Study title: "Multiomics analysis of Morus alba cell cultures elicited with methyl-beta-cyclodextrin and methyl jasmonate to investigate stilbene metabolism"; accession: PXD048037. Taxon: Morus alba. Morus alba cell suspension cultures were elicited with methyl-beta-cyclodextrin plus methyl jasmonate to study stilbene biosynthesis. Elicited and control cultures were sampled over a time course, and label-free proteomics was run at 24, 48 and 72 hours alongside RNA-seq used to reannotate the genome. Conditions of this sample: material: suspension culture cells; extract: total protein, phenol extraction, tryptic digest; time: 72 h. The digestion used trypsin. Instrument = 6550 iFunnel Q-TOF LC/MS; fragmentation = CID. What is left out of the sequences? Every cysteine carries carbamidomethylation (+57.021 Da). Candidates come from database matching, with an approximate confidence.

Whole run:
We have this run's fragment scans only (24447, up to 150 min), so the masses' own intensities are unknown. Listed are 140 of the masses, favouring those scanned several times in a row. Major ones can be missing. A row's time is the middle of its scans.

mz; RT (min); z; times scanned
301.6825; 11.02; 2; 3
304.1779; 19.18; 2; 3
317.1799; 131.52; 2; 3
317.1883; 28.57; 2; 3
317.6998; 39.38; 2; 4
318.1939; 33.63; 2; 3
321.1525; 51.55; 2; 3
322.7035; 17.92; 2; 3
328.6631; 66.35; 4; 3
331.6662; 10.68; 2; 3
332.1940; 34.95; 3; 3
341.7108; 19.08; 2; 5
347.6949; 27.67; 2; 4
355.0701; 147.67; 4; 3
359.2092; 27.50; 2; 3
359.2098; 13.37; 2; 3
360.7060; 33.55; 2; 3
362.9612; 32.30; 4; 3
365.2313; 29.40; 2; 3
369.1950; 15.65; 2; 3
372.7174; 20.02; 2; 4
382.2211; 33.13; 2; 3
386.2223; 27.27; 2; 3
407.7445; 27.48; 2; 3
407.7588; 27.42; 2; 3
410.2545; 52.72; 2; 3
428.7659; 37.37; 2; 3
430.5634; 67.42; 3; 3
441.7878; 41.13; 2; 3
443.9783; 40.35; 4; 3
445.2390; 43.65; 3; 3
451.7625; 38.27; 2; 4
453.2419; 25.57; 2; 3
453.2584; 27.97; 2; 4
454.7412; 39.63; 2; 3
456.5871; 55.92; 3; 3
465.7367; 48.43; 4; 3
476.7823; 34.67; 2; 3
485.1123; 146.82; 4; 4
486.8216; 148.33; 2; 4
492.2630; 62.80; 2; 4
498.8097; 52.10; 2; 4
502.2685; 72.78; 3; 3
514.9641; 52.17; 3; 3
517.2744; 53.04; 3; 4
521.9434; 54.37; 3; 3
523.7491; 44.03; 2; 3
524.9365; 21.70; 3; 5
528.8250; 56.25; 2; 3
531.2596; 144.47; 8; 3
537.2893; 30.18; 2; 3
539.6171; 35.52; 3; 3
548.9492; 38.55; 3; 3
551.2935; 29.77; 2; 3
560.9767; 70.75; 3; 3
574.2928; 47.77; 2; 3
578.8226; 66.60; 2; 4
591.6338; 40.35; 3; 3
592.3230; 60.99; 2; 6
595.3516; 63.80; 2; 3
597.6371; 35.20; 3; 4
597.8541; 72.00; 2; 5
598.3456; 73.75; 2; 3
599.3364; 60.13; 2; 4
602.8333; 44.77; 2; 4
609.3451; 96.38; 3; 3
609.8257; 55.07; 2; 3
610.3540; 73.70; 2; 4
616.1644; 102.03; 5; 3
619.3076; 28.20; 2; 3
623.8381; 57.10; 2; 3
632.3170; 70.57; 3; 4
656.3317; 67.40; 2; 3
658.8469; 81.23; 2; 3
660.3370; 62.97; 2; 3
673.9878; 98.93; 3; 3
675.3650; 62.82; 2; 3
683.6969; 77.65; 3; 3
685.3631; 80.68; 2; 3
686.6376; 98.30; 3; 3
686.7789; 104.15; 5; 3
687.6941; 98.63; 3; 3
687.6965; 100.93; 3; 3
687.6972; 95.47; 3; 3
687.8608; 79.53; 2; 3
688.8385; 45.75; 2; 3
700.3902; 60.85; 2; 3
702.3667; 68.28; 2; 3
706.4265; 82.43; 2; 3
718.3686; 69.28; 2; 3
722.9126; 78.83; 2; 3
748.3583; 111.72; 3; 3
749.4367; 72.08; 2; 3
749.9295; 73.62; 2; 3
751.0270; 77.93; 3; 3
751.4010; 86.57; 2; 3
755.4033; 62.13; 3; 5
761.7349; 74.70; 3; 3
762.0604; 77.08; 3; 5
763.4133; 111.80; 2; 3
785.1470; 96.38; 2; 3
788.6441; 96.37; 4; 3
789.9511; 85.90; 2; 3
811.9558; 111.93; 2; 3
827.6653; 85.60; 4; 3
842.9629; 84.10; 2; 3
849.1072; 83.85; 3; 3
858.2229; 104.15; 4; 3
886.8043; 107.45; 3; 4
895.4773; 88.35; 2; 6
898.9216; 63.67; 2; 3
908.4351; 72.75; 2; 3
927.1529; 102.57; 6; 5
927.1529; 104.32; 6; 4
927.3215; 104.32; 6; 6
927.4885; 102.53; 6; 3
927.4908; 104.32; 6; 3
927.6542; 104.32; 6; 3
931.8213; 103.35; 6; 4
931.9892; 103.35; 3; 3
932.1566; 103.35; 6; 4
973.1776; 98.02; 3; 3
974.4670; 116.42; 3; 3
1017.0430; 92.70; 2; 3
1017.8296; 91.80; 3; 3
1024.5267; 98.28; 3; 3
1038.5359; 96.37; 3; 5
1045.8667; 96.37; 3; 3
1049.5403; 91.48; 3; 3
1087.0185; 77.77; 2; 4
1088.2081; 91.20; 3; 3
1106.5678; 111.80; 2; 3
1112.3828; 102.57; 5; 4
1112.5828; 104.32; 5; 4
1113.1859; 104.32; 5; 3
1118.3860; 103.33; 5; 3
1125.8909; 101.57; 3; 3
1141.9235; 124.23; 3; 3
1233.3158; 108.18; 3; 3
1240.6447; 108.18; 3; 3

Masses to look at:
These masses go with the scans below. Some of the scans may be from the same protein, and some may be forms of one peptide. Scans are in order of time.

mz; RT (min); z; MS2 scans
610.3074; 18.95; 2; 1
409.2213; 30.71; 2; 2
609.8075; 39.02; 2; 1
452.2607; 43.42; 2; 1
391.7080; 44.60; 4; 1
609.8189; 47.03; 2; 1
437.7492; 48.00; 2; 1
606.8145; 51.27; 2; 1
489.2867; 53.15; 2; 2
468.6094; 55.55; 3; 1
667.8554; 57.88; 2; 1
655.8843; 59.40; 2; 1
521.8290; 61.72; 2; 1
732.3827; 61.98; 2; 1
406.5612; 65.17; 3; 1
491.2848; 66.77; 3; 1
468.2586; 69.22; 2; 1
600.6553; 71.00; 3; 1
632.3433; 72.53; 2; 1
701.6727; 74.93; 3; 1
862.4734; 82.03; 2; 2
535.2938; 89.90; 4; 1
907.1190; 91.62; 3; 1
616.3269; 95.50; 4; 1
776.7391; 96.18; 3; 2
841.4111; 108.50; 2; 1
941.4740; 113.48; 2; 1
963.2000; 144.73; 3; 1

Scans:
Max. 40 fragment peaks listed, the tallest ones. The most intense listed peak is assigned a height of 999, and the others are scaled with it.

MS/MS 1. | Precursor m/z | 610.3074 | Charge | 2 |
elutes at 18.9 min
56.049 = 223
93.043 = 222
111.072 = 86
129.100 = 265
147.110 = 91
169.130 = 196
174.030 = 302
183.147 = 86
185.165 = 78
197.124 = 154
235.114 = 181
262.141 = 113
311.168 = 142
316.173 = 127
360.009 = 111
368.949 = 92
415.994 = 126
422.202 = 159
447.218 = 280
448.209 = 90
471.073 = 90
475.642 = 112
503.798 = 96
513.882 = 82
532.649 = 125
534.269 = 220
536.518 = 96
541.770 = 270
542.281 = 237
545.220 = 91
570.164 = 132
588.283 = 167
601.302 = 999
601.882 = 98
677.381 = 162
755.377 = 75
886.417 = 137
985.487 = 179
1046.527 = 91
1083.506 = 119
Peak labels:
y1 +K: 147.110
y2 +D: 262.141
y4 +AN: 447.218
y8: 886.417
y9 +V: 985.487
y10(2+) +P: 541.770
b2 +HP: 235.114
y1-H2O: 129.100
y5-NH3: 545.220
b3-H2O: 316.173
b7-H2O: 755.377
p-H2O(2+): 601.302
int(PVN): 311.168
Assignment: HPVNPIDANDK
Reliability: almost certain

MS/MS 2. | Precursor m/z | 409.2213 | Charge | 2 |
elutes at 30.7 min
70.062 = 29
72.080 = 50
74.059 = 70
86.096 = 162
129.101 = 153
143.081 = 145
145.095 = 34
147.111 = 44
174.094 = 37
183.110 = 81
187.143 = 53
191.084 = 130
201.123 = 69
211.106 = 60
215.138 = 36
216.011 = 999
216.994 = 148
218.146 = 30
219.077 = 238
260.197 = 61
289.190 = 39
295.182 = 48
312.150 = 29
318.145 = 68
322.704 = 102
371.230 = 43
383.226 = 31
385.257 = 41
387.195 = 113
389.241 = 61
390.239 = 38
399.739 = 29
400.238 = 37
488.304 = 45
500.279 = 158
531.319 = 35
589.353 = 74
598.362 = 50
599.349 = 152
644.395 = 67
Peak labels:
y3 +PDR: 387.195
y4 +L: 500.279
y5 +V: 599.349
b2 +SM: 219.077
b3 +V: 318.145
a2: 191.084
immonium V: 72.080
immonium L/I: 86.096
Assignment: SMVLPDR
Reliability: more likely than not

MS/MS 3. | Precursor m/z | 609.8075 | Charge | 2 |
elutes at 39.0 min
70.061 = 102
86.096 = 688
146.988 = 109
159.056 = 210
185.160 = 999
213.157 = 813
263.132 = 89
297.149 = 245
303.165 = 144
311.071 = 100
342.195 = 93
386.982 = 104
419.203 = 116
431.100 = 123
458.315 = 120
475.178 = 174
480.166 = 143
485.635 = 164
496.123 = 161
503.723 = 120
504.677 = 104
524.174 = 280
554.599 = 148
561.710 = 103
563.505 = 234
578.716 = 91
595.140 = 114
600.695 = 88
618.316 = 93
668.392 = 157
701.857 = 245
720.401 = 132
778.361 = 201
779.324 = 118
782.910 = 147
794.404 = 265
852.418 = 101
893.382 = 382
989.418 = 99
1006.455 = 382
Peak labels:
y5: 618.316
y6 +C: 778.361
y7 +D: 893.382
y8 +L: 1006.455
y8(2+): 503.723
b2 +VI: 213.157
y8-NH3: 989.418
a2: 185.160
immonium L/I: 86.096
Assignment: VILDCSIENR
Reliability: highly likely

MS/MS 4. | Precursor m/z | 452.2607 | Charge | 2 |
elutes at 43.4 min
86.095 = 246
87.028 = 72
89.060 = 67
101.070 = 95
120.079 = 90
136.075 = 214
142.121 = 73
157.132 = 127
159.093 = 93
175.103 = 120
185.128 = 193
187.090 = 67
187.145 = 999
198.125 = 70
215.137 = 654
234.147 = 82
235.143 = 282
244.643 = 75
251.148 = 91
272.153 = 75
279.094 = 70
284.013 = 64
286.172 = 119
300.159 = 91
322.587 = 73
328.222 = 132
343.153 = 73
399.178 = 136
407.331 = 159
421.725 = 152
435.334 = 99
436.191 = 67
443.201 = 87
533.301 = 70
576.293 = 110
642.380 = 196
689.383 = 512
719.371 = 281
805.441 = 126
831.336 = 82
Peak labels:
y2 +SK: 234.147
y5 +DNL: 576.293
y6 +L: 689.383
b2 +TL: 215.137
b3 +L: 328.222
a2: 187.145
immonium L/I: 86.095
Assignment: TLLDNLSK
Reliability: highly likely

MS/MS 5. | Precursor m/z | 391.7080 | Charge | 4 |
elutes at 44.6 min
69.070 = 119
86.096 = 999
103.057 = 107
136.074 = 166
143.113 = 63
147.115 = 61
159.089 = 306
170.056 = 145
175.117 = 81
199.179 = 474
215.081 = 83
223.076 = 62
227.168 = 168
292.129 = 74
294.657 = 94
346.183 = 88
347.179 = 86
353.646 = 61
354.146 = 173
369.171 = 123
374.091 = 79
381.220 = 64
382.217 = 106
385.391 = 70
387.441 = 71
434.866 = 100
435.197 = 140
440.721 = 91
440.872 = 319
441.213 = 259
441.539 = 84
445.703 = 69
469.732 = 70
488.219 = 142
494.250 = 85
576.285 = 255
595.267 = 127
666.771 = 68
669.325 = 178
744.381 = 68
Peak labels:
y1 +K: 147.115
y3 +PH: 381.220
y7(2+): 440.721
y9(3+) +VG: 346.183
y10(2+) +D: 576.285
y11(2+) +W: 669.325
a2: 199.179
immonium L/I: 86.096
immonium Y: 136.074
immonium W: 159.089
Assignment: IIWDVGHQAYPHK
Reliability: almost certain

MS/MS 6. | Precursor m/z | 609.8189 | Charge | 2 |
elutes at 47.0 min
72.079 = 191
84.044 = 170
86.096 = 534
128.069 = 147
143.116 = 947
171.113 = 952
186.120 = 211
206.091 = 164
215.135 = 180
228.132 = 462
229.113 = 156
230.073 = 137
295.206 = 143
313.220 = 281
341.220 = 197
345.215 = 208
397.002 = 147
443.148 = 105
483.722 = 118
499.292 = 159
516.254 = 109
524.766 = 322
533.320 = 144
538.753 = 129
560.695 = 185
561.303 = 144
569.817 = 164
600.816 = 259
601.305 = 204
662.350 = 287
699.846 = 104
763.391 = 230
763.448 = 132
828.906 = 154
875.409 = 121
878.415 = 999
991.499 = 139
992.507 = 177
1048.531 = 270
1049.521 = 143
Peak labels:
y5: 561.303
y6 +T: 662.350
y7 +T: 763.391
y8 +D: 878.415
y9 +L: 991.499
y10 +G: 1048.531
y10(2+): 524.766
b2 +GL: 171.113
b3 +G: 228.132
b4 +L: 341.220
y10-NH3(2+): 516.254
a2: 143.116
p-H2O(2+): 600.816
p-NH3(2+): 601.305
immonium L/I: 86.096
Assignment: GLGLDTTTDGLR
Reliability: almost certain

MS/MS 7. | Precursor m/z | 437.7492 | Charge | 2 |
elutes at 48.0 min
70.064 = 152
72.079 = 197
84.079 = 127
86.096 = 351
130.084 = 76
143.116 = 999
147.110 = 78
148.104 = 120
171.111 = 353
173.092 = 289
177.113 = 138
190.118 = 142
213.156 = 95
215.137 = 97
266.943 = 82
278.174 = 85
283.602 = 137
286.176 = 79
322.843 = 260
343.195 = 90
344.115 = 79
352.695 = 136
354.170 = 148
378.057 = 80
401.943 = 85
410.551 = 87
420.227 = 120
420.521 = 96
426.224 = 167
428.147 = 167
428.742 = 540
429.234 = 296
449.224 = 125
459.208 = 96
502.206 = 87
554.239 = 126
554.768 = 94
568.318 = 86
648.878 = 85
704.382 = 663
Peak labels: no assignments
Assignment: not identified

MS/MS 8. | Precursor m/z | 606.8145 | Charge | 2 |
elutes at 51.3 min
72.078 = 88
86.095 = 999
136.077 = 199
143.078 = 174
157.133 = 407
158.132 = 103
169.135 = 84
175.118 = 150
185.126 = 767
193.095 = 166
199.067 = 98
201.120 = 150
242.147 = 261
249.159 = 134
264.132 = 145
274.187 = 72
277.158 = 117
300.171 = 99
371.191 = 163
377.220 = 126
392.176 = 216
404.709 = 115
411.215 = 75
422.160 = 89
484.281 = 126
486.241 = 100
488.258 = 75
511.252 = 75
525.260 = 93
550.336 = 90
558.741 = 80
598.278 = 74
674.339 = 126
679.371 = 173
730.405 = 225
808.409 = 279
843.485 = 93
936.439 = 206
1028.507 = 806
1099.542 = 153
Peak labels:
y1 +R: 175.118
y2 +V: 274.187
y4 +YI: 550.336
y5 +E: 679.371
y6 +E: 808.409
y6(2+): 404.709
y7(2+) +Y: 486.241
y8 +G: 1028.507
y9 +A: 1099.542
b2 +LA: 185.126
b3 +G: 242.147
a2: 157.133
immonium V: 72.078
immonium L/I: 86.095
immonium Y: 136.077
Assignment: LAGYEEYIVR
Reliability: almost certain

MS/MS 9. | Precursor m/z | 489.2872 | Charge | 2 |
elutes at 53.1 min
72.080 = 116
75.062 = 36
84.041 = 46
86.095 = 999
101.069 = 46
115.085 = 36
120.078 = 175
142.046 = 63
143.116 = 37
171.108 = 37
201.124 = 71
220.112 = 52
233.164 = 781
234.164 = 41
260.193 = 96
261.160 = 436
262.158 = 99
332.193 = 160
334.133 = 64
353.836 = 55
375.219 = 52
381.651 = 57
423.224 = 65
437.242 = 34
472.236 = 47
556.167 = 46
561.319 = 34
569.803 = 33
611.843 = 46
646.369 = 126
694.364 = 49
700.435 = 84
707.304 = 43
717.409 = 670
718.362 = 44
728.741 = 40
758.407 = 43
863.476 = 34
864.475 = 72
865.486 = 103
Peak labels:
y2 +LK: 260.193
y6: 646.369
y7 +A: 717.409
y8 +F: 864.475
b2 +IF: 261.160
b3 +A: 332.193
b7: 718.362
a2: 233.164
immonium L/I: 86.095
immonium F: 120.078
Assignment: IFADGTLLK
Reliability: highly likely

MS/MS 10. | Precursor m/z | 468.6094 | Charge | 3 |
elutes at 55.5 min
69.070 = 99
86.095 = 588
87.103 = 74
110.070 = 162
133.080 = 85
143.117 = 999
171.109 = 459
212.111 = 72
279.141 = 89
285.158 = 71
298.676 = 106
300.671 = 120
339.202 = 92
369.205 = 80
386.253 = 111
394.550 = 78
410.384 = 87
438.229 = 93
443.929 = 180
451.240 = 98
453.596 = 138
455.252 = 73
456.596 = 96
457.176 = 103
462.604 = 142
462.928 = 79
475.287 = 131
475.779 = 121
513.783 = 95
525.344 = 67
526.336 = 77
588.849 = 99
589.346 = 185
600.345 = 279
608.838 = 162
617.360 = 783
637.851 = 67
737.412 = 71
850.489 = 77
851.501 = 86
Peak labels:
y5: 600.345
y5(2+): 300.671
y6 +H: 737.412
y6(2+): 369.205
y7 +L: 850.489
y8(2+) +V: 475.287
y10(2+) +NI: 588.849
y11(2+) +G: 617.360
b2 +GL: 171.109
y11-NH3(2+): 608.838
b5-NH3: 438.229
a2: 143.117
p-H2O(3+): 462.604
p-NH3(3+): 462.928
int(LGN): 285.158
immonium L/I: 86.095
immonium H: 110.070
Assignment: GLGNIVLHPSLQR
Reliability: almost certain

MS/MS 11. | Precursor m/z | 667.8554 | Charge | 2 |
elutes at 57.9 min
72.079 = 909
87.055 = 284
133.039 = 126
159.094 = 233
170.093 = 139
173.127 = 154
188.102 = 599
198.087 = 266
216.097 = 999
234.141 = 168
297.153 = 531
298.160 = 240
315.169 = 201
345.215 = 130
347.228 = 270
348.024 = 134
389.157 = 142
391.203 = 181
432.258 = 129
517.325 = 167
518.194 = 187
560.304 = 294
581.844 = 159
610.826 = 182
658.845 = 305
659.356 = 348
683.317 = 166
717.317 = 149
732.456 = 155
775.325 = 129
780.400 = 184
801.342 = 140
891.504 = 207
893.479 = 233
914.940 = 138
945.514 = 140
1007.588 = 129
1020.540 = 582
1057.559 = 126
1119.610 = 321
Peak labels:
y2 +SK: 234.141
y3 +I: 347.228
y5 +GI: 517.325
y8 +CIT: 891.504
y9 +E: 1020.540
y10 +V: 1119.610
y10(2+): 560.304
y11(2+) +T: 610.826
b2 +NT: 216.097
b3 +V: 315.169
b6 +ECI: 717.317
b2-H2O: 198.087
b3-H2O: 297.153
b7-NH3: 801.342
a1: 87.055
a2: 188.102
p-H2O(2+): 658.845
immonium V: 72.079
Assignment: NTVECITGIISK
Reliability: almost certain

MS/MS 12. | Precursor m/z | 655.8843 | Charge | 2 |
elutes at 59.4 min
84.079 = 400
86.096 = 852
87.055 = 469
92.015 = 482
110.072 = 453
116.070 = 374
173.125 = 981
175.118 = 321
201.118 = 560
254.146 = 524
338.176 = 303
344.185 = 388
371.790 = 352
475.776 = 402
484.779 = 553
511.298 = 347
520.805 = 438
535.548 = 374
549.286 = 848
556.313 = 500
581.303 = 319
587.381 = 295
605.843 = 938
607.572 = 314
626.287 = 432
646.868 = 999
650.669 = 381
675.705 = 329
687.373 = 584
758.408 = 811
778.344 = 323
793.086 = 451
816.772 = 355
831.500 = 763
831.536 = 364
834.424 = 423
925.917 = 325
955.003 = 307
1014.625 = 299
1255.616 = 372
Peak labels:
y1 +R: 175.118
y7: 831.500
b6: 581.303
y8-H2O(2+): 475.776
y9-H2O(2+): 511.298
b3-H2O: 254.146
p-H2O(2+): 646.868
immonium L/I: 86.096
immonium H: 110.072
Assignment: SIAAHTVVLLMR
Reliability: highly likely

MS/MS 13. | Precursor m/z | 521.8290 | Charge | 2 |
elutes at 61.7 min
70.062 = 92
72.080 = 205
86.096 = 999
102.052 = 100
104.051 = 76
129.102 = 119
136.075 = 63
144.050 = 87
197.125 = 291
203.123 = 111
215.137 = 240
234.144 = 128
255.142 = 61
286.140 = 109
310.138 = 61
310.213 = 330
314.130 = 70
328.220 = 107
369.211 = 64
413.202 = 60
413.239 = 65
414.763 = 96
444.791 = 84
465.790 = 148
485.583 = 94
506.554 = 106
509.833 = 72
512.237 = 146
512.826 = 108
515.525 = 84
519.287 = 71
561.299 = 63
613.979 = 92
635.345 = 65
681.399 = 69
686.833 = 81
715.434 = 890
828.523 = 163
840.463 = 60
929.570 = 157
Peak labels:
y2 +SK: 234.144
y7: 715.434
y8 +I: 828.523
y8(2+): 414.763
y9 +T: 929.570
b2 +IT: 215.137
b3 +I: 328.220
y1-H2O: 129.102
b2-H2O: 197.125
b3-H2O: 310.213
p-H2O(2+): 512.826
int(IPSA): 369.211
immonium P: 70.062
immonium L/I: 86.096
Assignment: ITIPSALISK
Reliability: more likely than not

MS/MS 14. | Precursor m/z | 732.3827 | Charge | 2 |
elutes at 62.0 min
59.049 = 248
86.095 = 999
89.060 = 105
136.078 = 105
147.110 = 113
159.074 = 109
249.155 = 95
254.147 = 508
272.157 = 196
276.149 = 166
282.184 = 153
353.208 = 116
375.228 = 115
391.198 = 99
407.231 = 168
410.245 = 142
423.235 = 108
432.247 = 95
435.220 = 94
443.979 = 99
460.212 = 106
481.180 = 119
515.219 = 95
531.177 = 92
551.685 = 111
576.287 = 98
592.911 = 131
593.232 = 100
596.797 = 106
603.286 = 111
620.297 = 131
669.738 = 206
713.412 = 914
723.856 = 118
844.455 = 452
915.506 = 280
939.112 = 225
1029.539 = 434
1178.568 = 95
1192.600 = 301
Peak labels:
y1 +K: 147.110
y2 +E: 276.149
y3 +V: 375.228
y4 +G: 432.247
y7 +PLA: 713.412
y8 +M: 844.455
y9 +A: 915.506
y10 +N: 1029.539
y11 +Y: 1192.600
y11(2+): 596.797
b2 +AS: 159.074
b3 +I: 272.157
b4 +Y: 435.220
b6 +NA: 620.297
b3-H2O: 254.147
b6-NH3: 603.286
p-NH3(2+): 723.856
immonium L/I: 86.095
immonium Y: 136.078
Assignment: ASIYNAMPLAGVEK
Reliability: almost certain

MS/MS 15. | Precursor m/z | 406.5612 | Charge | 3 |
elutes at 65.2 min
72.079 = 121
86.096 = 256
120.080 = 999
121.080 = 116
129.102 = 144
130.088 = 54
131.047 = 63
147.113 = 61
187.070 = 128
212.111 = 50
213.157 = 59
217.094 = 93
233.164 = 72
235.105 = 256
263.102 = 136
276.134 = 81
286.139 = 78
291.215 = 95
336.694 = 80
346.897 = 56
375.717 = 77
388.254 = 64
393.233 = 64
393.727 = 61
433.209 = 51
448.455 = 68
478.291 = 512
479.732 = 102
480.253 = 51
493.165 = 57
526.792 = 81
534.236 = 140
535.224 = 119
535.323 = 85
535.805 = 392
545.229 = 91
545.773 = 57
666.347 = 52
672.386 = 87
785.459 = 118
Peak labels:
y1 +K: 147.113
y4 +AGL: 388.254
y5 +F: 535.323
y6 +H: 672.386
y6(2+): 336.694
y7 +I: 785.459
y7(2+): 393.233
y9(2+) +AV: 478.291
y10(2+) +D: 535.805
b2 +FD: 263.102
b4 +AV: 433.209
y1-H2O: 129.102
y1-NH3: 130.088
y10-H2O(2+): 526.792
a2: 235.105
int(DA): 187.070
int(FAG): 276.134
int(DAV): 286.139
immonium V: 72.079
immonium L/I: 86.096
immonium F: 120.080
Assignment: FDAVIHFAGLK
Reliability: almost certain

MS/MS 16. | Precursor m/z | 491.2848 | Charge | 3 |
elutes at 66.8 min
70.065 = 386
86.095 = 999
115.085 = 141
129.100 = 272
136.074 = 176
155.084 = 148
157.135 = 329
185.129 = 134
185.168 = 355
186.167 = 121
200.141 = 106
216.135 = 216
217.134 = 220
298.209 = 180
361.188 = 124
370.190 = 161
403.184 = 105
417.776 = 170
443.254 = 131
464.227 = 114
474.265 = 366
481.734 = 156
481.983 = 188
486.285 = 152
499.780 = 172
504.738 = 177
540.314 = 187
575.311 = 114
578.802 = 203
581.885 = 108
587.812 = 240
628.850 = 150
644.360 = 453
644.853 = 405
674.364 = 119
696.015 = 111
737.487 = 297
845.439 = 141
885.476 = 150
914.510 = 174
Peak labels:
y3 +ADR: 361.188
y4 +L: 474.265
y12(2+): 628.850
b2 +SK: 216.135
b6: 540.314
b9 +PTF: 885.476
b9(2+): 443.254
b10(2+) +L: 499.780
y8-H2O: 914.510
int(LLA): 298.209
immonium P: 70.065
immonium L/I: 86.095
Assignment: SKPGGLPTFLLADR
Reliability: highly likely

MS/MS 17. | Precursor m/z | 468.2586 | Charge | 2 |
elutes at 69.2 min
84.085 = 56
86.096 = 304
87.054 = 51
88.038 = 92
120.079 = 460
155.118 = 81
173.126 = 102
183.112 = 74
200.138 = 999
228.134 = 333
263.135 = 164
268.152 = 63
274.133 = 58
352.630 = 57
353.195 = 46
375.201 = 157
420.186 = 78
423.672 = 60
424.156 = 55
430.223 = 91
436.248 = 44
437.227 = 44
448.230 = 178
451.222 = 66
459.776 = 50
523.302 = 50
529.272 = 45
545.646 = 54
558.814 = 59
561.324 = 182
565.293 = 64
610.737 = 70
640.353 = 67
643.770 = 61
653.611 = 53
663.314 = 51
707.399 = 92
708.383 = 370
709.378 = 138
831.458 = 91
Peak labels:
y3 +SWR: 448.230
y5 +FL: 708.383
b2 +NL: 228.134
b3 +F: 375.201
y3-H2O: 430.223
a1: 87.054
a2: 200.138
immonium L/I: 86.096
immonium F: 120.079
Assignment: NLFLSWR
Reliability: more likely than not

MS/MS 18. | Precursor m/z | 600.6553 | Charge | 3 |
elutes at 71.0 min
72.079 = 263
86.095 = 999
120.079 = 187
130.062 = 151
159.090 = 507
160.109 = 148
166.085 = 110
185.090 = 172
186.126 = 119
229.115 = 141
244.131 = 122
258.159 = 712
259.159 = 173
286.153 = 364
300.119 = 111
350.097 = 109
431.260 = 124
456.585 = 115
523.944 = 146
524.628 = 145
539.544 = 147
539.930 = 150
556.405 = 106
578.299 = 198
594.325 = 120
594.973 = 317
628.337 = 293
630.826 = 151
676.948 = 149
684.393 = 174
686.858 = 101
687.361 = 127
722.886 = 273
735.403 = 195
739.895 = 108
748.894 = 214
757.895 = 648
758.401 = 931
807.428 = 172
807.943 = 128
Peak labels:
y5: 431.260
y13(2+): 686.858
y15(2+) +AA: 757.895
y16(2+) +V: 807.428
b2 +WV: 286.153
y15-H2O(2+): 748.894
a2: 258.159
p-NH3(3+): 594.973
immonium V: 72.079
immonium L/I: 86.095
immonium F: 120.079
immonium W: 159.090
y13(2+)+i: 687.361
y15(2+)+i: 758.401
Assignment: WVAAINTTFDHIGGGLK
Reliability: highly likely

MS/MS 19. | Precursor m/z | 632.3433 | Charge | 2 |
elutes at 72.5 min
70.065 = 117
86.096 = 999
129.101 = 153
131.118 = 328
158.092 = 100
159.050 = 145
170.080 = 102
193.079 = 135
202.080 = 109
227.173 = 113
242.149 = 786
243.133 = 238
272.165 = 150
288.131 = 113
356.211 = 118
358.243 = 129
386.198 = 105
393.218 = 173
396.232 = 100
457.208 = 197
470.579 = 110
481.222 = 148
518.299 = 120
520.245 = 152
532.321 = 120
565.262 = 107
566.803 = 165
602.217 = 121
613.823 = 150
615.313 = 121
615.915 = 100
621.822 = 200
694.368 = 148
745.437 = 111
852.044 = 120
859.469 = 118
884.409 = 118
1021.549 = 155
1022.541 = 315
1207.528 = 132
Peak labels:
y7: 859.469
y8 +Y: 1022.541
b2 +IQ: 242.149
b4 +YD: 520.245
y1-H2O: 129.101
y9-H2O(2+): 566.803
b5-H2O: 615.313
immonium L/I: 86.096
Assignment: IQYDLEELIK
Reliability: more likely than not

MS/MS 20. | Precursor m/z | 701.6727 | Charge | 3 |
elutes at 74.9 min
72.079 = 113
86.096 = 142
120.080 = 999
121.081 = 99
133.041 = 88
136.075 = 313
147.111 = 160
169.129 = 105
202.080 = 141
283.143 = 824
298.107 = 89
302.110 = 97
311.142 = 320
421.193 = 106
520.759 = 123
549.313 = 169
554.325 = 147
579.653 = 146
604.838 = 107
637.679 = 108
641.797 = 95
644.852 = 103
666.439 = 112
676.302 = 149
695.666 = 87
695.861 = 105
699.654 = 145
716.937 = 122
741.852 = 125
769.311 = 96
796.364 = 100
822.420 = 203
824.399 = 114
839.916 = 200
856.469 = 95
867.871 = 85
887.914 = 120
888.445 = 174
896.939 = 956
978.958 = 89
Peak labels:
y1 +K: 147.111
y5: 549.313
y7 +CL: 822.420
y9(2+) +AF: 520.759
y15(2+): 839.916
y16(2+) +N: 896.939
b2 +FY: 311.142
b17(2+): 978.958
a2: 283.143
p-H2O(3+): 695.666
int(FCL): 421.193
immonium L/I: 86.096
immonium F: 120.080
immonium Y: 136.075
Assignment: FYNSEIHTAAFCLPSFAK
Reliability: highly likely

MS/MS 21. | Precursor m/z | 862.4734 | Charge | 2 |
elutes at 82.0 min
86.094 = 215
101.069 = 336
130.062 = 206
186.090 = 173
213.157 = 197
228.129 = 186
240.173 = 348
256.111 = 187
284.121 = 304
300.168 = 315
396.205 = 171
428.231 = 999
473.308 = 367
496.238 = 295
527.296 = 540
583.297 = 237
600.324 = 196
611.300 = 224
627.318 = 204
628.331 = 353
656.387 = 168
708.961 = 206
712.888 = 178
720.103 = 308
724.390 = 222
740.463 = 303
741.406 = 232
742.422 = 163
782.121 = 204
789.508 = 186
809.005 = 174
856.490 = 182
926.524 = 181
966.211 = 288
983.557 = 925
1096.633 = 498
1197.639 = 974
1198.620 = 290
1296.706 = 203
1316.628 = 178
Peak labels:
y4: 473.308
y7 +PAV: 740.463
y9 +AD: 926.524
y10 +G: 983.557
y11 +L: 1096.633
b2 +AN: 186.090
b6: 628.331
b7 +L: 741.406
b6-NH3: 611.300
b7-NH3: 724.390
immonium L/I: 86.094
Assignment: ANLSELLGADPAVVNLK
Reliability: highly likely
Probably co-isolated: LWQVPETLPDEVLGK, 2+, precursor 862.47. Ions: b2 300.168, b3 428.231, b4 527.296, y11 1197.639, y12 1296.706

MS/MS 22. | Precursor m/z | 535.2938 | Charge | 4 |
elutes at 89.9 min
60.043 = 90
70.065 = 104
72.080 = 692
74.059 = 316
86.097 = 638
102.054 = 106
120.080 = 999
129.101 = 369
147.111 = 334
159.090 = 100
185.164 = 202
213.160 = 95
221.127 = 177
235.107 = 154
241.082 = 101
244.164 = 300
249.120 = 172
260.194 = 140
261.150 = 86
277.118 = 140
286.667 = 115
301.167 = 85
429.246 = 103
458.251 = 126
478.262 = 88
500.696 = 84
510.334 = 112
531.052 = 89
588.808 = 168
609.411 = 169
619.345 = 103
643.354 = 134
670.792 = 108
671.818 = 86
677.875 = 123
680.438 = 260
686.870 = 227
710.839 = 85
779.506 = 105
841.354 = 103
Peak labels:
y1 +K: 147.111
y1(2+): 74.059
y2 +L: 260.194
y4 +LH: 510.334
y6 +AV: 680.438
y7 +V: 779.506
y11(2+): 643.354
y12(2+) +S: 686.870
y12(3+): 458.251
b5: 619.345
y1-H2O: 129.101
b5-H2O(2+): 301.167
int(TF-CO): 221.127
int(FS): 235.107
int(TF): 249.120
immonium S: 60.043
immonium V: 72.080
immonium L/I: 86.097
immonium E: 102.054
immonium F: 120.080
Assignment: IKFETFSFEETVAVLHLK
Reliability: almost certain

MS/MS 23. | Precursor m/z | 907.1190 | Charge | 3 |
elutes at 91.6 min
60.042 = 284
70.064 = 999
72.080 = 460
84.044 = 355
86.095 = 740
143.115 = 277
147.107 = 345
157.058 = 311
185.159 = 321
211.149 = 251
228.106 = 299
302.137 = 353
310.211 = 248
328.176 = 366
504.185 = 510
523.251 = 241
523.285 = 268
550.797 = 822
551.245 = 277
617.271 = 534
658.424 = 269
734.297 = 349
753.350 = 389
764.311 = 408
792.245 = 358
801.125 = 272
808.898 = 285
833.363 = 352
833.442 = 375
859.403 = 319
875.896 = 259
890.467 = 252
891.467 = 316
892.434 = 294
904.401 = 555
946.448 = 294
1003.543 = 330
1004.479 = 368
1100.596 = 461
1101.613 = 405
Peak labels:
y7: 833.442
y8 +G: 890.467
y9 +I: 1003.543
y10 +P: 1100.596
y10(2+): 550.797
b8: 833.363
b9 +A: 904.401
immonium P: 70.064
immonium V: 72.080
immonium E-H2O: 84.044
immonium L/I: 86.095
Assignment: AVPEGTYDAVIVDSSDPIGPAEELFK
Reliability: about even

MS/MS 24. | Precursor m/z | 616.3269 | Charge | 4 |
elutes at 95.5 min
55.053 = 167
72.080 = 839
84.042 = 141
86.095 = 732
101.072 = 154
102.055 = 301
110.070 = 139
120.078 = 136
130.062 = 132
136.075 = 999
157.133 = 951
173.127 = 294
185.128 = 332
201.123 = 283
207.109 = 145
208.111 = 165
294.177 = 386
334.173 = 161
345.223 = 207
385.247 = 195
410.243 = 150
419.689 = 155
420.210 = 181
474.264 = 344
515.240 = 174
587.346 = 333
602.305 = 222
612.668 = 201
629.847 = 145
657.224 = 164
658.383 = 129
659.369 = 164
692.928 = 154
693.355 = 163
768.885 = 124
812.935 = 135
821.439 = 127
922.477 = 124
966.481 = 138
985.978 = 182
Peak labels:
y3 +AVR: 345.223
y4 +E: 474.264
y5 +L: 587.346
y5(2+): 294.177
y6 +A: 658.383
y7 +Y: 821.439
y16(2+): 922.477
y18(3+) +FS: 693.355
b2 +AI: 185.128
b4 +TV: 385.247
a2: 157.133
int(TV-CO): 173.127
int(TV): 201.123
int(VFS): 334.173
immonium V: 72.080
immonium L/I: 86.095
immonium Q: 101.072
immonium E: 102.055
immonium H: 110.070
immonium F: 120.078
immonium Y: 136.075
Assignment: AITVFSPDGHLFQVEYALEAVR
Reliability: highly likely

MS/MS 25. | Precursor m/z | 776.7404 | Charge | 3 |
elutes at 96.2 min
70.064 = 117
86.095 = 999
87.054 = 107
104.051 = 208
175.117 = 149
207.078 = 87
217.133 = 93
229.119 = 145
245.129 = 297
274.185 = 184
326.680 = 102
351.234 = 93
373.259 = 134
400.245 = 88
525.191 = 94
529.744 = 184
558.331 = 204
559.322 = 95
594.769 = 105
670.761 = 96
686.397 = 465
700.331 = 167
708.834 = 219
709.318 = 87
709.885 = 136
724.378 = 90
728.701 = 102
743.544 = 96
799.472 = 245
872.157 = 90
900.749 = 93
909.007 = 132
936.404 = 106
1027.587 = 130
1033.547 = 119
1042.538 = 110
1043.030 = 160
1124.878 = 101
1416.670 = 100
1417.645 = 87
Peak labels:
y1 +R: 175.117
y2 +V: 274.185
y3 +V: 373.259
y5 +NA: 558.331
y6 +Q: 686.397
y7 +L: 799.472
y7(2+): 400.245
y9 +DI: 1027.587
y18(2+): 1042.538
b2 +MI: 245.129
b10(2+): 594.769
b12 +LD: 1416.670
b12(2+): 708.834
y18-H2O(2+): 1033.547
a2: 217.133
int(LD): 229.119
immonium L/I: 86.095
immonium N: 87.054
immonium M: 104.051
Assignment: MIESFSHDQLLDILQNAVVR
Reliability: almost certain

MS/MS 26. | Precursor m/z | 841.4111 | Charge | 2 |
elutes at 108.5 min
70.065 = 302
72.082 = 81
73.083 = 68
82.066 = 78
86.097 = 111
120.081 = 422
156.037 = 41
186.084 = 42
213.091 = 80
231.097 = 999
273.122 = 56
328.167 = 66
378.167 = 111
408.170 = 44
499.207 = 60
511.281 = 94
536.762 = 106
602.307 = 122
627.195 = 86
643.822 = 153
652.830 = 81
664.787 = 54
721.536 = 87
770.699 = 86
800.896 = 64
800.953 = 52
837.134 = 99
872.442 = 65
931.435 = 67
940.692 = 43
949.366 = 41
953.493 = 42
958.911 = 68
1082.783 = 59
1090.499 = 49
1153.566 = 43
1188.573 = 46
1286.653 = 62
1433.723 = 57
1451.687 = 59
Peak labels:
y2 +PD: 231.097
y3 +F: 378.167
b8: 872.442
y2-H2O: 213.091
b12-H2O: 1286.653
b13-H2O: 1433.723
immonium P: 70.065
immonium L/I: 86.097
immonium F: 120.081
Assignment: FPNSEALISMLTFPD
Reliability: about even

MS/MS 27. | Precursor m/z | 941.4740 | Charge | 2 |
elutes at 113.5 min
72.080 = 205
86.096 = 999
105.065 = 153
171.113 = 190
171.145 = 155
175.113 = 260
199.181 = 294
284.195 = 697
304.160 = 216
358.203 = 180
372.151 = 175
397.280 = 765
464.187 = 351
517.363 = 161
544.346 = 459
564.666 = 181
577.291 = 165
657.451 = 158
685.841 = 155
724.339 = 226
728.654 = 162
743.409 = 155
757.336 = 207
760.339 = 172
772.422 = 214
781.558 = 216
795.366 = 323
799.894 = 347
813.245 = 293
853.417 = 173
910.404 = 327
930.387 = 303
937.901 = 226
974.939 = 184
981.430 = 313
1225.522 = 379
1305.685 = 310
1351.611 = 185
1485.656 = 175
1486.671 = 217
Peak labels:
y2 +ER: 304.160
y3 +C: 464.187
y5 +FL: 724.339
y6 +A: 795.366
y7 +D: 910.404
y8 +A: 981.430
y10 +DE: 1225.522
y12 +FI: 1485.656
y13(2+) +L: 799.894
b2 +GL: 171.113
b3 +L: 284.195
b4 +L: 397.280
b5 +F: 544.346
b12: 1305.685
immonium L/I: 86.096
y12+i: 1486.671
Assignment: GLLLFIDEADAFLCER
Reliability: almost certain

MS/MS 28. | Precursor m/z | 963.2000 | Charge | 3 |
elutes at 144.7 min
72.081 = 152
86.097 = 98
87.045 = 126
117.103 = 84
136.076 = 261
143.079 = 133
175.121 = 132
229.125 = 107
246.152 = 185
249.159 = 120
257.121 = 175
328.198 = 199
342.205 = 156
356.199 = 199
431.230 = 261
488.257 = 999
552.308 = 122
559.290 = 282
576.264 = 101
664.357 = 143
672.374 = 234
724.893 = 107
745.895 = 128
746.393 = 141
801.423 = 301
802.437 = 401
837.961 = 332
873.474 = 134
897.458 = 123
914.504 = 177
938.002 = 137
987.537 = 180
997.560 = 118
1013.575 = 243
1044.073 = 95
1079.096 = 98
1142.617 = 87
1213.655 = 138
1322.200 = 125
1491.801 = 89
Peak labels:
y1 +R: 175.121
y2 +A: 246.152
y4 +NA: 431.230
y5 +G: 488.257
y6 +A: 559.290
y7 +L: 672.374
y8 +E: 801.423
y9 +L: 914.504
y10 +V: 1013.575
y11 +E: 1142.617
y12 +A: 1213.655
b5: 356.199
b7 +PV: 552.308
y26-NH3(2+): 1322.200
a5: 328.198
int(VLE): 342.205
immonium V: 72.081
immonium L/I: 86.097
immonium Y: 136.076
Assignment: VGAGAPVYLSAVLEYLAAEVLELAGNAAR
Reliability: highly likely

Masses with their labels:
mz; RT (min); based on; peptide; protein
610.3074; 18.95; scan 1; HPVNPIDANDK; spermidine synthase (W9S1V8)
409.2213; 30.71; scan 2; SMVLPDR (uncertain); DXS, if the peptide is right
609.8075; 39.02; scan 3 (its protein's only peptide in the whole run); VILDCSIENR; Glucosamine 6-phosphate N-acetyltransferase (W9RG41) (rests on one peptide)
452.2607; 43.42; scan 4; TLLDNLSK; EFTS
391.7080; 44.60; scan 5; IIWDVGHQAYPHK; DXS
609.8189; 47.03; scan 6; GLGLDTTTDGLR; Uncharacterized RNA-binding protein (W9S9W6)
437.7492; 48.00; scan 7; unlabelled; -
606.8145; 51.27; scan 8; LAGYEEYIVR; Acetohydroxy-acid reductoisomerase (W9R9X3)
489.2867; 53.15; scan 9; IFADGTLLK; DUF985 domain-containing protein (W9R6A9)
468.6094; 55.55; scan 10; GLGNIVLHPSLQR; a variant or close relative of ATPase family AAA domain-containing protein 3 (W9R6N2)
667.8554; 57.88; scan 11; NTVECITGIISK; Acetohydroxy-acid reductoisomerase (W9R9X3)
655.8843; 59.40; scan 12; SIAAHTVVLLMR; 2-C-methyl-D-erythritol 2,4-cyclodiphosphate synthase (W9SB94)
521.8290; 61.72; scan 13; ITIPSALISK (uncertain); Vacuolar-sorting receptor 1 (W9RG58), if the peptide is right
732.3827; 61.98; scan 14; ASIYNAMPLAGVEK; Phosphoserine aminotransferase (W9SMR2)
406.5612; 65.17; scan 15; FDAVIHFAGLK; UDP-glucose 4-epimerase (W9RMQ8)
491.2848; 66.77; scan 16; SKPGGLPTFLLADR; Vacuolar-sorting receptor 1 (W9RG58)
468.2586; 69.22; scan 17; NLFLSWR (uncertain); Actin cytoskeleton-regulatory complex protein PAN1 (W9QLD4), if the peptide is right
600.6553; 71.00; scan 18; WVAAINTTFDHIGGGLK; ATPase family AAA domain-containing protein 3 (W9R6N2)
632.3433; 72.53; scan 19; IQYDLEELIK (uncertain); a variant or close relative of Actin cytoskeleton-regulatory complex protein PAN1 (W9QLD4), if the peptide is right
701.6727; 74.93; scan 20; FYNSEIHTAAFCLPSFAK; spermidine synthase (W9S1V8)
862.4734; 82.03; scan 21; ANLSELLGADPAVVNLK; 2-C-methyl-D-erythritol 2,4-cyclodiphosphate synthase (W9SB94)
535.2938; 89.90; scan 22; IKFETFSFEETVAVLHLK; Late embryogenesis abundant protein Lea14-A (W9RF40)
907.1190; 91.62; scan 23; AVPEGTYDAVIVDSSDPIGPAEELFK (uncertain); spermidine synthase (W9S1V8), if the peptide is right
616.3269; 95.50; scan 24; AITVFSPDGHLFQVEYALEAVR; Proteasome subunit alpha type (W9SKJ6)
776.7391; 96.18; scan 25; MIESFSHDQLLDILQNAVVR; Uncharacterized RNA-binding protein (W9S9W6)
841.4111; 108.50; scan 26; FPNSEALISMLTFPD (uncertain); DUF985 domain-containing protein (W9R6A9), if the peptide is right
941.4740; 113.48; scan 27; GLLLFIDEADAFLCER; ATPase family AAA domain-containing protein 3 (W9R6N2)
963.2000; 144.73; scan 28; VGAGAPVYLSAVLEYLAAEVLELAGNAAR; Histone H2A (W9SLS4)

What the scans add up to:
- Scans 1 and 20: 2 peptides of spermidine synthase (L484_027798, W9S1V8, Morus notabilis). These scans cover residues 293-303 and 310-327 of its 334 residues. Scan 23 may belong here too.
- Scans 6 and 25: 2 peptides of Uncharacterized RNA-binding protein (L484_018683, W9S9W6, Morus notabilis). These scans cover residues 35-54 and 78-89 of its 416 residues.
- Scans 8 and 11: 2 peptides of Acetohydroxy-acid reductoisomerase (L484_004803, W9R9X3, Morus notabilis). These scans cover residues 86-95 and 337-348 of its 427 residues.
- Scans 10, 18 and 27: 3 peptides of ATPase family AAA domain-containing protein 3 (L484_023520, W9R6N2, Morus notabilis) or of its close relatives.
- Scans 12 and 21: 2 peptides of 2-C-methyl-D-erythritol 2,4-cyclodiphosphate synthase (L484_006708, W9SB94, Morus notabilis). These scans cover residues 201-217 and 232-243 of its 244 residues.